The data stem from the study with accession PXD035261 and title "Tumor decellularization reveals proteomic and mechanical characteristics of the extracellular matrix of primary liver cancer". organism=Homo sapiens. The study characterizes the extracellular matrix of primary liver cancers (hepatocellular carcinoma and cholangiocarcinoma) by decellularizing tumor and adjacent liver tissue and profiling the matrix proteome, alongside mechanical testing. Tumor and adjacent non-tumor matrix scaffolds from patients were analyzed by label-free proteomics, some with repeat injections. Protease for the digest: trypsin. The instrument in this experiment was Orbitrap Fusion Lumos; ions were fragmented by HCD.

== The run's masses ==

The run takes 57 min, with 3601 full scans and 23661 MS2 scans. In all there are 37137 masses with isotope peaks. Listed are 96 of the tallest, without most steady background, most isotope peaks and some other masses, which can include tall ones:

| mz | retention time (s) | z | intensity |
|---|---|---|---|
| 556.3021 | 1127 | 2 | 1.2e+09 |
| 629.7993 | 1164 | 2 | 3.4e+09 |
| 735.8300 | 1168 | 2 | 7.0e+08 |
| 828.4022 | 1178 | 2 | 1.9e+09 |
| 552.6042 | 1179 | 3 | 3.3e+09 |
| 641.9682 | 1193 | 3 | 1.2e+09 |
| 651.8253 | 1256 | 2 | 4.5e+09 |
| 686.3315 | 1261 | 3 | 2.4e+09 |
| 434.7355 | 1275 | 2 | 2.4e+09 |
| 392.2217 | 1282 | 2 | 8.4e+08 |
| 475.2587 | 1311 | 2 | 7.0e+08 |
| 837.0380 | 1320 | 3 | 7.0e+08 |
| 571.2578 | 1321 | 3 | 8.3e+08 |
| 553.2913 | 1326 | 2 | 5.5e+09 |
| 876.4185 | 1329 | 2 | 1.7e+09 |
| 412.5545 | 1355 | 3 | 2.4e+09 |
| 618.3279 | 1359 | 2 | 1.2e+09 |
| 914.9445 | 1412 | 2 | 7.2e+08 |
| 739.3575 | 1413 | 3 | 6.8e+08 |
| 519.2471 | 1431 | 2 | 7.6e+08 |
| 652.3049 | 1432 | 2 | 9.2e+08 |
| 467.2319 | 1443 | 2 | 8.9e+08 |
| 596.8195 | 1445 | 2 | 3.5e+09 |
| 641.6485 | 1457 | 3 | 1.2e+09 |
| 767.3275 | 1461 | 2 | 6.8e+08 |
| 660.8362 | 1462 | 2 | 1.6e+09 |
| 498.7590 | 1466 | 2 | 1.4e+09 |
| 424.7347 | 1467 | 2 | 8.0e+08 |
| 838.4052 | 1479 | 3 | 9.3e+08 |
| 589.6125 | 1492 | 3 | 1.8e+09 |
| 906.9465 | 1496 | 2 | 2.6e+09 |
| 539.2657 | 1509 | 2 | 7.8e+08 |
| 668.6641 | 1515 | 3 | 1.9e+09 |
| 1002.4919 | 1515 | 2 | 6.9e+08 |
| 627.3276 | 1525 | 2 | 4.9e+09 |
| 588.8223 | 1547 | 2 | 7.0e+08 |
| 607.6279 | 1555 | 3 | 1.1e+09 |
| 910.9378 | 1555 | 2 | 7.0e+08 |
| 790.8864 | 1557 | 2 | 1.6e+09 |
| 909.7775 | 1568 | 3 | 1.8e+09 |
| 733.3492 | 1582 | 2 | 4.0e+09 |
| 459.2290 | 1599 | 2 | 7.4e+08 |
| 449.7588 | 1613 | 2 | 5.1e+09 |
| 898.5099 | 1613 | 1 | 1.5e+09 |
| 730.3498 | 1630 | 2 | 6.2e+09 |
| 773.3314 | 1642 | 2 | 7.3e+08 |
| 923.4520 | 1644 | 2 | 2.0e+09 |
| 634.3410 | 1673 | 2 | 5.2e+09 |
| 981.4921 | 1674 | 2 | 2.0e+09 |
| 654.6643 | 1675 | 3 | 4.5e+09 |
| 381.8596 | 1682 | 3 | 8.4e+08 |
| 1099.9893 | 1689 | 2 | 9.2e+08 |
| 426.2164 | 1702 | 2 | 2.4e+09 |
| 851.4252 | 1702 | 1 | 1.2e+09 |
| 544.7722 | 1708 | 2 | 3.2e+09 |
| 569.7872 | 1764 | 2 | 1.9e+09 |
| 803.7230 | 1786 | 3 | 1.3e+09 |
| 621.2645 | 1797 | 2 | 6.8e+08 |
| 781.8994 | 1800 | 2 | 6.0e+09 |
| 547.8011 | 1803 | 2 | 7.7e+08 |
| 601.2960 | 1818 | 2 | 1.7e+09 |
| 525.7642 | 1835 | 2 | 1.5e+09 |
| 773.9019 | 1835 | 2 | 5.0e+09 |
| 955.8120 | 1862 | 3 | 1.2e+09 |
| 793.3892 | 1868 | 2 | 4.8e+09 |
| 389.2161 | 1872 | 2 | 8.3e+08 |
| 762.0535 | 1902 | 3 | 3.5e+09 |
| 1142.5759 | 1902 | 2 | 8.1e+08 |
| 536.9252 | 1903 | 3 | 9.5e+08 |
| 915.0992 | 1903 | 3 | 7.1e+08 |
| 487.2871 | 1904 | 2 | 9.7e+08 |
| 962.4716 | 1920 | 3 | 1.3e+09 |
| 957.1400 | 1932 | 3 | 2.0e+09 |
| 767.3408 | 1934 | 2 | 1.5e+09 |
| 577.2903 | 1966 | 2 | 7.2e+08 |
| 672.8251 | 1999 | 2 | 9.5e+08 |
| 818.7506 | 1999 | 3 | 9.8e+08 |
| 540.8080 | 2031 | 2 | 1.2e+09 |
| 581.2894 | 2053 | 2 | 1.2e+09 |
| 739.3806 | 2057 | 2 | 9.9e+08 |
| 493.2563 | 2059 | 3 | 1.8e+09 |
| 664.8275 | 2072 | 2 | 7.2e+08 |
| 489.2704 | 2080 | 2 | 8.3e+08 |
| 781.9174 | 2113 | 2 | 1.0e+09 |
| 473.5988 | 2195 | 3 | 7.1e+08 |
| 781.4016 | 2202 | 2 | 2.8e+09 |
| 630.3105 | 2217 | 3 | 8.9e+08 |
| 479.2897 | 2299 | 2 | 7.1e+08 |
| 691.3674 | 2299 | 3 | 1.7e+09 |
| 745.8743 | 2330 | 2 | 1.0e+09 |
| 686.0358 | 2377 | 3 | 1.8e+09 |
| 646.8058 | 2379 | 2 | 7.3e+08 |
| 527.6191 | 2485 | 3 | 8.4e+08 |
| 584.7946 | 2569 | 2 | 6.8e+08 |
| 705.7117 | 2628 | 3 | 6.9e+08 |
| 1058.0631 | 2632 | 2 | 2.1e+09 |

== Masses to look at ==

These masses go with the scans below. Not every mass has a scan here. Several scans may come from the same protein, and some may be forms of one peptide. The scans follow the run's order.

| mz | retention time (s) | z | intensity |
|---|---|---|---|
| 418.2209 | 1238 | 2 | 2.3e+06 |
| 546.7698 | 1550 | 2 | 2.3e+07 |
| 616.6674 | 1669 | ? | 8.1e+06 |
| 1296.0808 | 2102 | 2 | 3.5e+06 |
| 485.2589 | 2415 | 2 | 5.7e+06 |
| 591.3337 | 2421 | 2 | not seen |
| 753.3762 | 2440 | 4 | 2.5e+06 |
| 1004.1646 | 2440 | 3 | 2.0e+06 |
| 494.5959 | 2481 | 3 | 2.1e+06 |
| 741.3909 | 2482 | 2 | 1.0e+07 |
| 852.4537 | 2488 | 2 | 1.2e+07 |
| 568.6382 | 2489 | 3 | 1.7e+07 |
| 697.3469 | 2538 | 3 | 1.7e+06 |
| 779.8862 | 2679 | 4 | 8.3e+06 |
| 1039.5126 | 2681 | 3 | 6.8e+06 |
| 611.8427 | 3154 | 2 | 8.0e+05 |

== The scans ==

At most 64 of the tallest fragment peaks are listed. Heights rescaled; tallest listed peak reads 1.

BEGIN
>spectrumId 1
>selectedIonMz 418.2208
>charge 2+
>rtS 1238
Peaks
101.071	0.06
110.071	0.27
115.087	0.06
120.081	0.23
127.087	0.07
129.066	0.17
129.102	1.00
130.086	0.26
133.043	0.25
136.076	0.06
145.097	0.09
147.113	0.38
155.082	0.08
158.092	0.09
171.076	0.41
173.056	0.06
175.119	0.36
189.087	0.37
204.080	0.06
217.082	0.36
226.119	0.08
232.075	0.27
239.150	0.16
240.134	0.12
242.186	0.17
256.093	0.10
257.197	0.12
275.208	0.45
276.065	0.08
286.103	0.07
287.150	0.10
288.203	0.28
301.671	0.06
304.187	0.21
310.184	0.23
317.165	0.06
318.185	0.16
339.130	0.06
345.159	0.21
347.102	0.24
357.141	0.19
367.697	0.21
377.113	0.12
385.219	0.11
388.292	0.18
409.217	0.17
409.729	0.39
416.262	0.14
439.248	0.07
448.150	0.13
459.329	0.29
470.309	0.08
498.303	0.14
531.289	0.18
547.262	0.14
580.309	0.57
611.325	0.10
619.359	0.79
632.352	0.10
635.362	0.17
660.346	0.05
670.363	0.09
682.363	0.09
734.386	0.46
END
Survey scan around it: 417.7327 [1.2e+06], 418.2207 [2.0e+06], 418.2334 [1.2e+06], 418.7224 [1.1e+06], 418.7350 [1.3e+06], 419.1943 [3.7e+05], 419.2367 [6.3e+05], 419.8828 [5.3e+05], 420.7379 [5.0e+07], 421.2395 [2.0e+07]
Marked peaks: {"147.113": "y1 +K", "275.208": "y2 +K", "388.292": "y3 +I", "459.329": "y4 +A", "619.359": "y5 +C(+57.02)", "310.184": "y5^2", "734.386": "y6 +D", "367.697": "y6^2", "217.082": "b2 +TD", "377.113": "b3 +C(+57.02)", "448.150": "b4 +A", "129.102": "y1-H2O", "130.086": "y1-NH3", "257.197": "y2-H2O", "301.671": "y5-NH3^2", "189.087": "a2", "409.217": "prec-H2O^2", "345.159": "C(+57.02)AI internal", "347.102": "DC(+57.02)A internal", "133.043": "imm(C(cam))"}
Candidate peptides: {"TDC(+57.02)AIKK": "almost certain, 99%"}

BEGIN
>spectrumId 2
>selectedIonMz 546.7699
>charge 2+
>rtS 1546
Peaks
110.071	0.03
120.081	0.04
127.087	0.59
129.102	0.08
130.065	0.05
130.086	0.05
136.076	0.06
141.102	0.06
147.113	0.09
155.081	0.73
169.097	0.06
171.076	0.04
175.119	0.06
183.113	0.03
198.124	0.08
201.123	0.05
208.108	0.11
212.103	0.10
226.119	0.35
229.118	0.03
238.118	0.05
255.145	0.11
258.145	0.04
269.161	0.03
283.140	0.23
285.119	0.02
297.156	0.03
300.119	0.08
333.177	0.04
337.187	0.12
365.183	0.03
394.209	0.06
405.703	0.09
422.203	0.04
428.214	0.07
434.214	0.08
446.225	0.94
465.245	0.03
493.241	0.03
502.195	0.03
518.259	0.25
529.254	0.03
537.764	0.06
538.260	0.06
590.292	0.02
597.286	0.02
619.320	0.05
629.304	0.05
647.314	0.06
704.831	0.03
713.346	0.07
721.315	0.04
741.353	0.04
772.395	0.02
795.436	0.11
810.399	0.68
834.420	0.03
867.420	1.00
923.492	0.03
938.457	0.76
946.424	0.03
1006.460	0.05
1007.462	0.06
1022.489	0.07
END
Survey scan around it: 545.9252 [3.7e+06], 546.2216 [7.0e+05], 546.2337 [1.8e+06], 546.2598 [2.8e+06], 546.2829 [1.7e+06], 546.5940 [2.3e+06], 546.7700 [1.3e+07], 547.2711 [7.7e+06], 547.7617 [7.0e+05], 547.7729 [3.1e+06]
Marked peaks: none
Candidate peptides: unidentified

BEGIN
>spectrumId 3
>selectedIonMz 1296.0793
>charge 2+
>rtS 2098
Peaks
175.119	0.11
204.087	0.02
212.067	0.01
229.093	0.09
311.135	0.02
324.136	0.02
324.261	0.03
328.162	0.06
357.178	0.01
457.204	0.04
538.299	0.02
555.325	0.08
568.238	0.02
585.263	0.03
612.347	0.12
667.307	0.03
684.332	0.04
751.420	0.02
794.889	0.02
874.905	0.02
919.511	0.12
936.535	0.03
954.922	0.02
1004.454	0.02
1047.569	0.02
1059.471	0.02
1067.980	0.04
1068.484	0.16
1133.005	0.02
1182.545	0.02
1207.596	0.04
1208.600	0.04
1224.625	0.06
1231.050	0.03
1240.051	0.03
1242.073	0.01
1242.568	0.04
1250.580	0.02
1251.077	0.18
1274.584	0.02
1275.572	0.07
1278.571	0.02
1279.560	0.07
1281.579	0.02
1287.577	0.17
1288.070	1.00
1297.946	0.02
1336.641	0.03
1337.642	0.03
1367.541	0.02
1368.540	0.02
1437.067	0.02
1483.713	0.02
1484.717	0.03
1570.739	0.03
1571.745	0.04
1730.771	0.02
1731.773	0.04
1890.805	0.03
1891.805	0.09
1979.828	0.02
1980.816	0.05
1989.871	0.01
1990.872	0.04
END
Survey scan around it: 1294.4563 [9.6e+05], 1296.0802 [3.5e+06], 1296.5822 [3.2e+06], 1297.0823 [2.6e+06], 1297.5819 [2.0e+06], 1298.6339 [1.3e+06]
Marked peaks: {"175.119": "y1 +R", "555.325": "y5", "612.347": "y6 +G", "936.535": "y9 +PAR", "1224.625": "y11 +C(+57.02)Q", "1067.980": "y18^2", "229.093": "b2 +NN", "328.162": "b3 +V", "457.204": "b4 +E", "585.263": "b5 +Q", "684.332": "b6 +V", "1367.541": "b11", "1979.828": "b16", "538.299": "y5-NH3", "751.420": "y7-NH3", "919.511": "y9-NH3", "1047.569": "y10-NH3", "1207.596": "y11-NH3", "1336.641": "y12-NH3", "1483.713": "y13-NH3", "1570.739": "y14-NH3", "1730.771": "y15-NH3", "1890.805": "y16-NH3", "1989.871": "y17-NH3", "1059.471": "y18-NH3^2", "212.067": "b2-NH3", "311.135": "b3-NH3", "568.238": "b5-NH3", "667.307": "b6-NH3", "1287.577": "prec-NH3^2", "357.178": "VEQ internal", "1208.600": "y11-NH3 M+1", "1337.642": "y12-NH3 M+1", "1368.540": "b11 M+1", "1484.717": "y13-NH3 M+1", "1571.745": "y14-NH3 M+1"}
Candidate peptides: {"NNVEQVC(+57.02)C(+57.02)SFEC(+57.02)QPARGPP(+15.99)GLR": "less likely, 35%", "other": "more likely than not, 65%"}

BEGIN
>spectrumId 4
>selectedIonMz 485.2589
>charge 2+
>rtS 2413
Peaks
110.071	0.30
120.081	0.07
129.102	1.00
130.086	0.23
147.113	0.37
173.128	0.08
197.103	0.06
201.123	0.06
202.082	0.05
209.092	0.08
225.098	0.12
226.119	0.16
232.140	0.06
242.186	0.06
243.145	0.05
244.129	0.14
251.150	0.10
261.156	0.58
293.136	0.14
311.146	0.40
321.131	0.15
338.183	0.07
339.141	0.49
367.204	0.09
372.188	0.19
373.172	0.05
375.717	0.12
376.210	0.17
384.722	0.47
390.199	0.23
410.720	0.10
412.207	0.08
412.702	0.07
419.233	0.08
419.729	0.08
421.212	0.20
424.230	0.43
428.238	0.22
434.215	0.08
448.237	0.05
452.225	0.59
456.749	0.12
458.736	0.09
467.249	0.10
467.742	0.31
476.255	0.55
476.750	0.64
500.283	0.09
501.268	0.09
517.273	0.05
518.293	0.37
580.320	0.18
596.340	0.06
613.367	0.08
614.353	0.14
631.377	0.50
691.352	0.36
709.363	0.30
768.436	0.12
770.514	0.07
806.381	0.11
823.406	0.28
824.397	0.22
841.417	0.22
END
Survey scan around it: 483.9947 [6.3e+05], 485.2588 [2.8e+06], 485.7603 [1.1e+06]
Marked peaks: {"147.113": "y1 +K", "261.156": "y2 +N", "390.199": "y3 +E", "518.293": "y4 +K", "631.377": "y5 +L", "768.436": "y6 +H", "384.722": "y6^2", "428.238": "y7^2 +S", "456.749": "y8^2 +G", "202.082": "b3 +GGS", "339.141": "b4 +H", "452.225": "b5 +L", "580.320": "b6 +K", "709.363": "b7 +E", "823.406": "b8 +N", "412.207": "b8^2", "129.102": "y1-H2O", "130.086": "y1-NH3", "243.145": "y2-H2O", "244.129": "y2-NH3", "372.188": "y3-H2O", "373.172": "y3-NH3", "500.283": "y4-H2O", "501.268": "y4-NH3", "613.367": "y5-H2O", "614.353": "y5-NH3", "375.717": "y6-H2O^2", "376.210": "y6-NH3^2", "419.233": "y7-H2O^2", "419.729": "y7-NH3^2", "448.237": "y8-NH3^2", "321.131": "b4-H2O", "434.215": "b5-H2O", "691.352": "b7-H2O", "806.381": "b8-NH3", "311.146": "a4", "424.230": "a5", "476.255": "prec-H2O^2", "476.750": "prec-NH3^2", "197.103": "SH-CO internal", "225.098": "SH internal", "242.186": "LK internal", "251.150": "HL internal", "338.183": "SHL internal", "110.071": "imm(H)"}
Candidate peptides: {"GGSHLKENK": "almost certain, 99%"}

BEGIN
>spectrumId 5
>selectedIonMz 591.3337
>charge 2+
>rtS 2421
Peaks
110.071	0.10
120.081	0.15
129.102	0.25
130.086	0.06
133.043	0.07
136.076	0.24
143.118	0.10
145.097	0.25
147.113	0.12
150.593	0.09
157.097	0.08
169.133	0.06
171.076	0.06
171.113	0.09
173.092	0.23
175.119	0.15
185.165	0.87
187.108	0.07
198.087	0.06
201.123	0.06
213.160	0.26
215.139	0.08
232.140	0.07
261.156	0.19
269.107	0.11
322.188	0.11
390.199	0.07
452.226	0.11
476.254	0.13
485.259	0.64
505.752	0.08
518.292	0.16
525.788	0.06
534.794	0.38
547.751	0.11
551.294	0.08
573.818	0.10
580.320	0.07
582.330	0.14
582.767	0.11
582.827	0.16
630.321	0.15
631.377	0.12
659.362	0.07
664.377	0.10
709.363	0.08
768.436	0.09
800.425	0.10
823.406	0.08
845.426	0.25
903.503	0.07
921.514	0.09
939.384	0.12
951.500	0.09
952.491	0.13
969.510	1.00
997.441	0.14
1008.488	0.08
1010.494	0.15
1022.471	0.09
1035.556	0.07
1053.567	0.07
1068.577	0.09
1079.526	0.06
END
Relative to scan 4, this peptide measures about 212.15 Da heavier. Recurring here: scan 4's y1, y2, y3, y4, y5 and y6. Shifted by that mass: that scan's b4 to 551.294 (b6 here), b5 to 664.377 (b7 here), b7 to 921.514 (b9 here), b8 to 1035.556 (b10 here).
Marked peaks: {"147.113": "y1 +K", "261.156": "y2 +N", "390.199": "y3 +E", "518.292": "y4 +K", "631.377": "y5 +L", "768.436": "y6 +H", "969.510": "y9 +GGS", "485.259": "y9^2", "1068.577": "y10 +V", "534.794": "y10^2", "213.160": "b2 +LV", "551.294": "b6", "664.377": "b7 +L", "921.514": "b9 +KE", "1035.556": "b10 +N", "129.102": "y1-H2O", "130.086": "y1-NH3", "951.500": "y9-H2O", "952.491": "y9-NH3", "476.254": "y9-H2O^2", "525.788": "y10-H2O^2", "903.503": "b9-H2O", "185.165": "a2", "582.330": "prec-H2O^2", "582.827": "prec-NH3^2", "157.097": "VG internal", "110.071": "imm(H)"}
Candidate peptides: {"LVGGSHLKENK": "almost certain, 99%"}

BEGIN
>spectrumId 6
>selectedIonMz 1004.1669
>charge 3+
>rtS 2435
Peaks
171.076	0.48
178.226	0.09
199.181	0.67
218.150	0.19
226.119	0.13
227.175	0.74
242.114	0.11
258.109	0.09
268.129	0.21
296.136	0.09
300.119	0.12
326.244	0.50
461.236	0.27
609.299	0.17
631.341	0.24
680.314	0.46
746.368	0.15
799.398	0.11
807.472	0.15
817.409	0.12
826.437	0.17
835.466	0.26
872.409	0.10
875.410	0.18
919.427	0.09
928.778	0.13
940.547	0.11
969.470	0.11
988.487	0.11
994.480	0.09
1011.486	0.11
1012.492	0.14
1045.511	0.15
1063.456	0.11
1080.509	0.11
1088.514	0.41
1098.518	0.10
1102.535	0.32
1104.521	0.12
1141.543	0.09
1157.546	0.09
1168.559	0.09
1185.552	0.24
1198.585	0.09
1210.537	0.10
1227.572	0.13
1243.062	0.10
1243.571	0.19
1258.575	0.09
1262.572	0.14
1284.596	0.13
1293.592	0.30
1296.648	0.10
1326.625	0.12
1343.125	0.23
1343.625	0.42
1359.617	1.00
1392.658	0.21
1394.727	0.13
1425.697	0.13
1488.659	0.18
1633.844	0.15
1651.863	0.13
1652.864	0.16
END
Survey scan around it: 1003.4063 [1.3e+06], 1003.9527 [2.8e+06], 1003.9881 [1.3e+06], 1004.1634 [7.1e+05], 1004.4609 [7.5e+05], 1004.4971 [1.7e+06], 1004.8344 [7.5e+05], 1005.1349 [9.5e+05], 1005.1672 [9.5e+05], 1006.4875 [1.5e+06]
Marked peaks: {"218.150": "y2 +AK", "461.236": "y4 +NE", "631.341": "y6 +AV", "746.368": "y7 +D", "875.410": "y8 +E", "988.487": "y9 +L", "1045.511": "y10 +G", "1102.535": "y11 +G", "1262.572": "y12 +C(+57.02)", "1359.617": "y13 +P", "680.314": "y13^2", "1488.659": "y14 +E", "1088.514": "y20^2", "1185.552": "y22^2 +GH", "1243.062": "y23^2 +D", "1293.592": "y24^2 +T", "1343.125": "y25^2 +V", "1392.658": "y26^2 +V", "928.778": "y26^3", "227.175": "b2 +LI", "326.244": "b3 +V", "835.466": "b8", "1394.727": "b13", "1651.863": "b15 +KE", "826.437": "b15^2", "1284.596": "y24-H2O^2", "1633.844": "b15-H2O", "199.181": "a2", "807.472": "a8", "1243.571": "y23^2 M+1", "1343.625": "y25^2 M+1", "1652.864": "b15 M+1"}
Candidate peptides: {"LIVVTDGHPLEGYKEPC(+57.02)GGLEDAVNEAK": "almost certain, 99%"}

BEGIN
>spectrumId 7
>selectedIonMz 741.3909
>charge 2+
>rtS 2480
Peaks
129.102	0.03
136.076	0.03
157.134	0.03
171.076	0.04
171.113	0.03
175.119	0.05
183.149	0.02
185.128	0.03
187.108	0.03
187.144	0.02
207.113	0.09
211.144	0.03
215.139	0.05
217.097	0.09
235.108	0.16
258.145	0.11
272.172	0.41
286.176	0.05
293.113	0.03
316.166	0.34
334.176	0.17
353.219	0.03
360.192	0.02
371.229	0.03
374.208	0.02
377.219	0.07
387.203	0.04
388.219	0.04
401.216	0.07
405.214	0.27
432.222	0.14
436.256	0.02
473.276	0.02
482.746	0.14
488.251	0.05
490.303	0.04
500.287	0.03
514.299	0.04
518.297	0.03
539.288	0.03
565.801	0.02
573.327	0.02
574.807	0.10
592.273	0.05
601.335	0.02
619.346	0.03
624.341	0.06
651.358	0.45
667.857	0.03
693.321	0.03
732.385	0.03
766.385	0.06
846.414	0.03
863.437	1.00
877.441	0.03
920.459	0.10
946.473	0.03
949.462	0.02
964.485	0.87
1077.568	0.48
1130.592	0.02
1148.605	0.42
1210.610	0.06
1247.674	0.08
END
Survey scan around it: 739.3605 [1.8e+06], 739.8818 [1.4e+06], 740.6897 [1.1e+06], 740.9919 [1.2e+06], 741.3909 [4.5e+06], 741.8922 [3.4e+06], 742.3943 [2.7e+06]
Marked peaks: {"175.119": "y1 +R", "272.172": "y2 +P", "401.216": "y3 +E", "514.299": "y4 +L", "651.358": "y5 +H", "766.385": "y6 +D", "863.437": "y7 +P", "432.222": "y7^2", "964.485": "y8 +T", "482.746": "y8^2", "1077.568": "y9 +I", "539.288": "y9^2", "1148.605": "y10 +A", "574.807": "y10^2", "1247.674": "y11 +V", "624.341": "y11^2", "667.857": "y12^2 +S", "235.108": "b2 +FS", "334.176": "b3 +V", "405.214": "b4 +A", "518.297": "b5 +I", "619.346": "b6 +T", "1210.610": "b11", "846.414": "y7-NH3", "946.473": "y8-H2O", "1130.592": "y10-H2O", "565.801": "y10-H2O^2", "217.097": "b2-H2O", "316.166": "b3-H2O", "387.203": "b4-H2O", "500.287": "b5-H2O", "601.335": "b6-H2O", "207.113": "a2", "377.219": "a4", "490.303": "a5", "732.385": "prec-H2O^2", "157.134": "AI-CO internal", "171.113": "VA internal", "185.128": "AI internal", "187.108": "SV internal", "187.144": "IT-CO internal", "215.139": "IT internal", "258.145": "SVA internal", "286.176": "AIT internal", "371.229": "SVAI internal", "592.273": "PDHLE internal"}
Candidate peptides: {"FSVAITPDHLEPR": "almost certain, 99%"}

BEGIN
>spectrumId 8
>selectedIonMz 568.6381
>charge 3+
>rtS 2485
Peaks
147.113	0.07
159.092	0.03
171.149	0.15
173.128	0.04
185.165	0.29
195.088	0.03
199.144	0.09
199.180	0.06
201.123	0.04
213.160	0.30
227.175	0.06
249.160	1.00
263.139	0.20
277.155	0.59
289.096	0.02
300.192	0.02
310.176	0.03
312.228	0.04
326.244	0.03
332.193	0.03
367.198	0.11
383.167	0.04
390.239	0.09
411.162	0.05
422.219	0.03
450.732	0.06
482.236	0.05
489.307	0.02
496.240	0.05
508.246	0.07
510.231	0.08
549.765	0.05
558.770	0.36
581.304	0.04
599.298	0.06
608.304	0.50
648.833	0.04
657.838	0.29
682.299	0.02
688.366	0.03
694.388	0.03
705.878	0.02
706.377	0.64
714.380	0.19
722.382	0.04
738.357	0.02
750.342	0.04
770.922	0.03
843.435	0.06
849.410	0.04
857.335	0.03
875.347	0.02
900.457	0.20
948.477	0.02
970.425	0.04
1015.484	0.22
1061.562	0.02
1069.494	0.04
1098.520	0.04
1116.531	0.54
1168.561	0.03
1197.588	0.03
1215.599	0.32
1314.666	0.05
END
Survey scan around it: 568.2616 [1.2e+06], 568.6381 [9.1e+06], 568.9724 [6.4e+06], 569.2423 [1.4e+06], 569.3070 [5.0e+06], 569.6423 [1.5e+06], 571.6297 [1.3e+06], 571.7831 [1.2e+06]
Marked peaks: {"147.113": "y1 +K", "310.176": "y2 +Y", "367.198": "y3 +G", "496.240": "y4 +E", "706.377": "y6 +PL", "843.435": "y7 +H", "422.219": "y7^2", "900.457": "y8 +G", "450.732": "y8^2", "1015.484": "y9 +D", "508.246": "y9^2", "1116.531": "y10 +T", "558.770": "y10^2", "1215.599": "y11 +V", "608.304": "y11^2", "1314.666": "y12 +V", "657.838": "y12^2", "714.380": "y13^2 +I", "770.922": "y14^2 +L", "277.155": "b2 +YL", "390.239": "b3 +I", "489.307": "b4 +V", "688.366": "y6-H2O", "1098.520": "y10-H2O", "549.765": "y10-H2O^2", "1197.588": "y11-H2O", "599.298": "y11-H2O^2", "648.833": "y12-H2O^2", "249.160": "a2", "171.149": "VV-CO internal", "173.128": "VT-CO internal", "185.165": "IV-CO internal", "195.088": "GH internal", "199.144": "VV internal", "199.180": "LI-CO internal", "201.123": "VT internal", "213.160": "IV internal", "227.175": "LI internal", "300.192": "VVT internal", "312.228": "IVV internal", "326.244": "LIV internal", "411.162": "TDGH internal"}
Candidate peptides: {"YLIVVTDGHPLEGYK": "almost certain, 99%"}

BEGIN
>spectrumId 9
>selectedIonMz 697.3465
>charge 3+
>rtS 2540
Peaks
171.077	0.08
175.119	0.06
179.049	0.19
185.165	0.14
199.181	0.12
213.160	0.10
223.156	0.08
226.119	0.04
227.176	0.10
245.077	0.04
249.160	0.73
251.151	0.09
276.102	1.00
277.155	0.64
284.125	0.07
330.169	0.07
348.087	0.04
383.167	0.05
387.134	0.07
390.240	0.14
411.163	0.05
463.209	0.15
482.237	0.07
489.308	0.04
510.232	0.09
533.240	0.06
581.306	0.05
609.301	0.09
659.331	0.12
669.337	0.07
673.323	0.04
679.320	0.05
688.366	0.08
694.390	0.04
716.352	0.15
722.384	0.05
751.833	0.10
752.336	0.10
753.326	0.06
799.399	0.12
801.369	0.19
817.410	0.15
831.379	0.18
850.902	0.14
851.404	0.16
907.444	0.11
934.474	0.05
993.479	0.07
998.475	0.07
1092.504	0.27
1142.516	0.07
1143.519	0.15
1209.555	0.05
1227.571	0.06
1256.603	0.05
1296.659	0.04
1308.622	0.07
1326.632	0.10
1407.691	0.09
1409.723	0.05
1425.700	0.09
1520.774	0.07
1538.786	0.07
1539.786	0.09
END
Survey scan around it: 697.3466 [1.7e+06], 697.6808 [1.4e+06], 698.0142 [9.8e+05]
Relative to scan 8, the neutral mass is about 386.13 Da heavier. Shared peaks include that scan's b2, b3 and b4. Shifted by that mass, divided by the ion's charge: that scan's y1 to 533.240 (y4 here), y3 to 753.326 (y6 here), y6 to 1092.504 (y9 here), y10^2 to 751.833 (y13^2 here), y11^2 to 801.369 (y14^2 here).
Marked peaks: {"179.049": "y1 +C(+57.02)", "276.102": "y2 +P", "533.240": "y4 +KE", "753.326": "y6 +GY", "1092.504": "y9 +PLE", "751.833": "y13^2", "801.369": "y14^2 +V", "850.902": "y15^2 +V", "907.444": "y16^2 +I", "277.155": "b2 +YL", "390.240": "b3 +I", "489.308": "b4 +V", "387.134": "y3-H2O", "1539.786": "b14-H2O", "249.160": "a2", "185.165": "IV-CO internal", "199.181": "LI-CO internal", "213.160": "IV internal", "227.176": "LI internal", "411.163": "TDGH internal", "688.366": "PLEGYK internal", "752.336": "y13^2 M+1", "851.404": "y15^2 M+1"}
Candidate peptides: {"YLIVVTDGHPLEGYKEPC(+57.02)": "almost certain, 99%"}

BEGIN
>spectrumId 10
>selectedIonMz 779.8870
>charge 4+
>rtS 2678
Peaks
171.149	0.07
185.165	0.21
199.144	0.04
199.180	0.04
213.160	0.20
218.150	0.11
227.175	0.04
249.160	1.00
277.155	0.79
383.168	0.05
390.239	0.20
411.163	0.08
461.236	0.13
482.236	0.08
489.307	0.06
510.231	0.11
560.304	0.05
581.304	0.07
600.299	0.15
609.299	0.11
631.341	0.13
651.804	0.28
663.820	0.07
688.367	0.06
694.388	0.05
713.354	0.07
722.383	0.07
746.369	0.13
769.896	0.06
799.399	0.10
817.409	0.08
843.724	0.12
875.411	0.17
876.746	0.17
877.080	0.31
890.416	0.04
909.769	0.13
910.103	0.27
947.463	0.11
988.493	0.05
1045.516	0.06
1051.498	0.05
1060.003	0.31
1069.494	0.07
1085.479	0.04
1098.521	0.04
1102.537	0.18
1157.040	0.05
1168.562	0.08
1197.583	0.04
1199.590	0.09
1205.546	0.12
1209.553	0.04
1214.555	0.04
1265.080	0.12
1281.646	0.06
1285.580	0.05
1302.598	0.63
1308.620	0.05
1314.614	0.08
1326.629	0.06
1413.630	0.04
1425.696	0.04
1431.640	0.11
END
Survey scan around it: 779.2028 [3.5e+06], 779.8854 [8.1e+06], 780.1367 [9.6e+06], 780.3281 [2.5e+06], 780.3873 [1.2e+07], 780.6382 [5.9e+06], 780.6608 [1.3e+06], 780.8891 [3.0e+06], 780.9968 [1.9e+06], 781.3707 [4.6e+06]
Against scan 6, this peptide measures about 106.04 Da heavier. Shared peaks include that scan's y2, y4, y6, y7, y8, y9, y10 and y11.
Marked peaks: {"218.150": "y2 +AK", "461.236": "y4 +NE", "560.304": "y5 +V", "631.341": "y6 +A", "746.369": "y7 +D", "875.411": "y8 +E", "988.493": "y9 +L", "1045.516": "y10 +G", "1102.537": "y11 +G", "1205.546": "y12 +C", "1302.598": "y13 +P", "651.804": "y13^2", "1431.640": "y14 +E", "890.416": "y17^2 +GYK", "1060.003": "y20^2 +PLE", "1157.040": "y22^2 +GH", "1214.555": "y23^2 +D", "1265.080": "y24^2 +T", "843.724": "y24^3", "1314.614": "y25^2 +V", "876.746": "y25^3", "909.769": "y26^3 +V", "947.463": "y27^3 +I", "277.155": "b2 +YL", "390.239": "b3 +I", "489.307": "b4 +V", "1285.580": "y13-NH3", "1413.630": "y14-H2O", "1051.498": "y20-NH3^2", "249.160": "a2", "171.149": "VV-CO internal", "185.165": "IV-CO internal", "199.144": "VV internal", "199.180": "LI-CO internal", "213.160": "IV internal", "227.175": "LI internal", "411.163": "TDGH internal", "688.367": "PLEGYK internal", "877.080": "y25^3 M+1", "910.103": "y26^3 M+1"}
Candidate peptides: {"YLIVVTDGHPLEGYKEPCGGLEDAVNEAK": "almost certain, 99%"}

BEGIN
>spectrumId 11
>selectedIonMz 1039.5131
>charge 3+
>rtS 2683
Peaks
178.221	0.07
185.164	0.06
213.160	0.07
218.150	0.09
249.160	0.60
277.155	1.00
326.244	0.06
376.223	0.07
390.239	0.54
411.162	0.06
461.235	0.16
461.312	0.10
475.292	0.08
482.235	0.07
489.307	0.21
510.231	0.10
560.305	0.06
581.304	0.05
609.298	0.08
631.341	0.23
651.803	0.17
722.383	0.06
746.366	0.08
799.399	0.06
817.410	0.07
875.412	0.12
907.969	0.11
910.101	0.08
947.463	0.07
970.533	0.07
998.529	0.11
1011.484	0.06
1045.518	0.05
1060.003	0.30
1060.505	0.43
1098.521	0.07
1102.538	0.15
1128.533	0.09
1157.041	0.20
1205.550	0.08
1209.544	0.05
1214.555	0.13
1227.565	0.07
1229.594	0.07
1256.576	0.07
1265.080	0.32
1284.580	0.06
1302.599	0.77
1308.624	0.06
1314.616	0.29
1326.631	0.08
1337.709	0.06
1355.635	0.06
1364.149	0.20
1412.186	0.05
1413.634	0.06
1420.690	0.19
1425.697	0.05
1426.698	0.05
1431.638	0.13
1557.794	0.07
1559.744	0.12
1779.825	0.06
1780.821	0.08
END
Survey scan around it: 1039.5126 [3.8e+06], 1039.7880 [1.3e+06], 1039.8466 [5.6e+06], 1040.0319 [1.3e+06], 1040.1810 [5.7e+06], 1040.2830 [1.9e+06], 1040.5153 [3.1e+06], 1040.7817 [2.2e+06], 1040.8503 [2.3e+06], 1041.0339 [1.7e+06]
The same neutral mass as scan 10, in a different charge state and at about the same time. Recurring here: that scan's y13^2, y14, y20^2, y22^2, y23^2, y24^2, y25^2 and y27^3.
Marked peaks: {"218.150": "y2 +AK", "461.235": "y4 +NE", "560.305": "y5 +V", "631.341": "y6 +A", "746.366": "y7 +D", "875.412": "y8 +E", "1045.518": "y10 +GL", "1102.538": "y11 +G", "1205.550": "y12 +C", "1302.599": "y13 +P", "651.803": "y13^2", "1431.638": "y14 +E", "1559.744": "y15 +K", "1779.825": "y17 +GY", "1011.484": "y19^2 +LE", "1060.003": "y20^2 +P", "1128.533": "y21^2 +H", "1157.041": "y22^2 +G", "1214.555": "y23^2 +D", "1265.080": "y24^2 +T", "1314.616": "y25^2 +V", "1364.149": "y26^2 +V", "1420.690": "y27^2 +I", "947.463": "y27^3", "277.155": "b2 +YL", "390.239": "b3 +I", "489.307": "b4 +V", "998.529": "b9", "1337.709": "b12 +PLE", "1557.794": "b14 +GY", "907.969": "b16^2 +KE", "1284.580": "y13-H2O", "1413.634": "y14-H2O", "1256.576": "y24-NH3^2", "1355.635": "y26-NH3^2", "1412.186": "y27-NH3^2", "249.160": "a2", "461.312": "a4", "970.533": "a9", "185.164": "IV-CO internal", "213.160": "IV internal", "326.244": "LIV internal", "411.162": "TDGH internal", "1060.505": "y20^2 M+1", "1780.821": "y17 M+1"}
Candidate peptides: {"YLIVVTDGHPLEGYKEPCGGLEDAVNEAK": "almost certain, 99%"}

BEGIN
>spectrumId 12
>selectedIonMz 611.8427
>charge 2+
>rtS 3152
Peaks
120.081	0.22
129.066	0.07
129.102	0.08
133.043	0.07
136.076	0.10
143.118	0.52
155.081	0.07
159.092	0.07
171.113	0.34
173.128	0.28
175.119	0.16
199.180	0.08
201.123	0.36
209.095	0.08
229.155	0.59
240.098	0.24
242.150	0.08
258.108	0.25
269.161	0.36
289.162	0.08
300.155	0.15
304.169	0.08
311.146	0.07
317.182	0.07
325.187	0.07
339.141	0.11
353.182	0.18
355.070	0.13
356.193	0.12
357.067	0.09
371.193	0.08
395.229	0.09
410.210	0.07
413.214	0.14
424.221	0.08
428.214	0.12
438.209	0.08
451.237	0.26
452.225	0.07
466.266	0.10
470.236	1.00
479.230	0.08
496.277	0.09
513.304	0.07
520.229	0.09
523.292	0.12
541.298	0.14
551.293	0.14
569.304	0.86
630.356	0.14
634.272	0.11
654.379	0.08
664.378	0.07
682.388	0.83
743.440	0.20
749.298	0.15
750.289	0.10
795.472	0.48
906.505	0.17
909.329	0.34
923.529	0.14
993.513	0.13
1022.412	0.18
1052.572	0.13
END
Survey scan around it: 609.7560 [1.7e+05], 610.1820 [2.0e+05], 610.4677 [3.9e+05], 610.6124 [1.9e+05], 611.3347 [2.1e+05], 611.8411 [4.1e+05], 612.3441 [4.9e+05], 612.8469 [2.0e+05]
Marked peaks: {"269.161": "y2 +HL", "356.193": "y3 +S", "413.214": "y4 +G", "470.236": "y5 +G", "569.304": "y6 +V", "682.388": "y7 +L", "795.472": "y8 +L", "923.529": "y9 +Q", "1052.572": "y10 +E", "171.113": "b2 +GL", "300.155": "b3 +E", "428.214": "b4 +Q", "541.298": "b5 +L", "654.379": "b6 +L", "452.225": "y5-H2O", "551.293": "y6-H2O", "664.378": "y7-H2O", "906.505": "y9-NH3", "523.292": "b5-H2O", "143.118": "a2", "513.304": "a5", "240.098": "EQ-H2O internal", "242.150": "QL internal", "258.108": "EQ internal", "339.141": "GGSH internal", "353.182": "LEQ-H2O internal", "371.193": "LEQ internal"}
Candidate peptides: {"GLEQLLVGGSHL": "almost certain, 99%"}

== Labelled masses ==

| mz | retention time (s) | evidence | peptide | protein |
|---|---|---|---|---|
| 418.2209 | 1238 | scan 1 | TDC(+57.02)AIKK | COL6A1 |
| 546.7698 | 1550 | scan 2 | unknown | - |
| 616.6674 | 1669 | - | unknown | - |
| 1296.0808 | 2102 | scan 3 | NNVEQVC(+57.02)C(+57.02)SFEC(+57.02)QPARGPP(+15.99)GLR (only a guess) | COL6A1, if the peptide is right |
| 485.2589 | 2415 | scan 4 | GGSHLKENK | COL6A1 |
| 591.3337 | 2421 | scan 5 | LVGGSHLKENK | COL6A1 |
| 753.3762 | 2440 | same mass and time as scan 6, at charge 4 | LIVVTDGHPLEGYKEPC(+57.02)GGLEDAVNEAK | COL6A1 |
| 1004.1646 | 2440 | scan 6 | LIVVTDGHPLEGYKEPC(+57.02)GGLEDAVNEAK | COL6A1 |
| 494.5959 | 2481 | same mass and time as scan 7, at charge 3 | FSVAITPDHLEPR | COL6A1 |
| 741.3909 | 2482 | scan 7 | FSVAITPDHLEPR | COL6A1 |
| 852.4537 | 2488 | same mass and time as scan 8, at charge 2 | YLIVVTDGHPLEGYK | COL6A1 |
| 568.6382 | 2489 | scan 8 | YLIVVTDGHPLEGYK | COL6A1 |
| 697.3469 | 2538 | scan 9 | YLIVVTDGHPLEGYKEPC(+57.02) | COL6A1 |
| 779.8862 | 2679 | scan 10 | YLIVVTDGHPLEGYKEPCGGLEDAVNEAK | COL6A1 |
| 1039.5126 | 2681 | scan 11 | YLIVVTDGHPLEGYKEPCGGLEDAVNEAK | COL6A1 |
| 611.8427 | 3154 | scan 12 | GLEQLLVGGSHL | COL6A1 |

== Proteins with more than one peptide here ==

- Scans 1, 4, 5, 6, 7, 8, 9, 10, 11 and 12: 9 peptides of Collagen alpha-1(VI) chain (COL6A1, P12109). These scans cover residues 129-180 and 187-199 of its 1028 residues. Scan 3 may belong here too.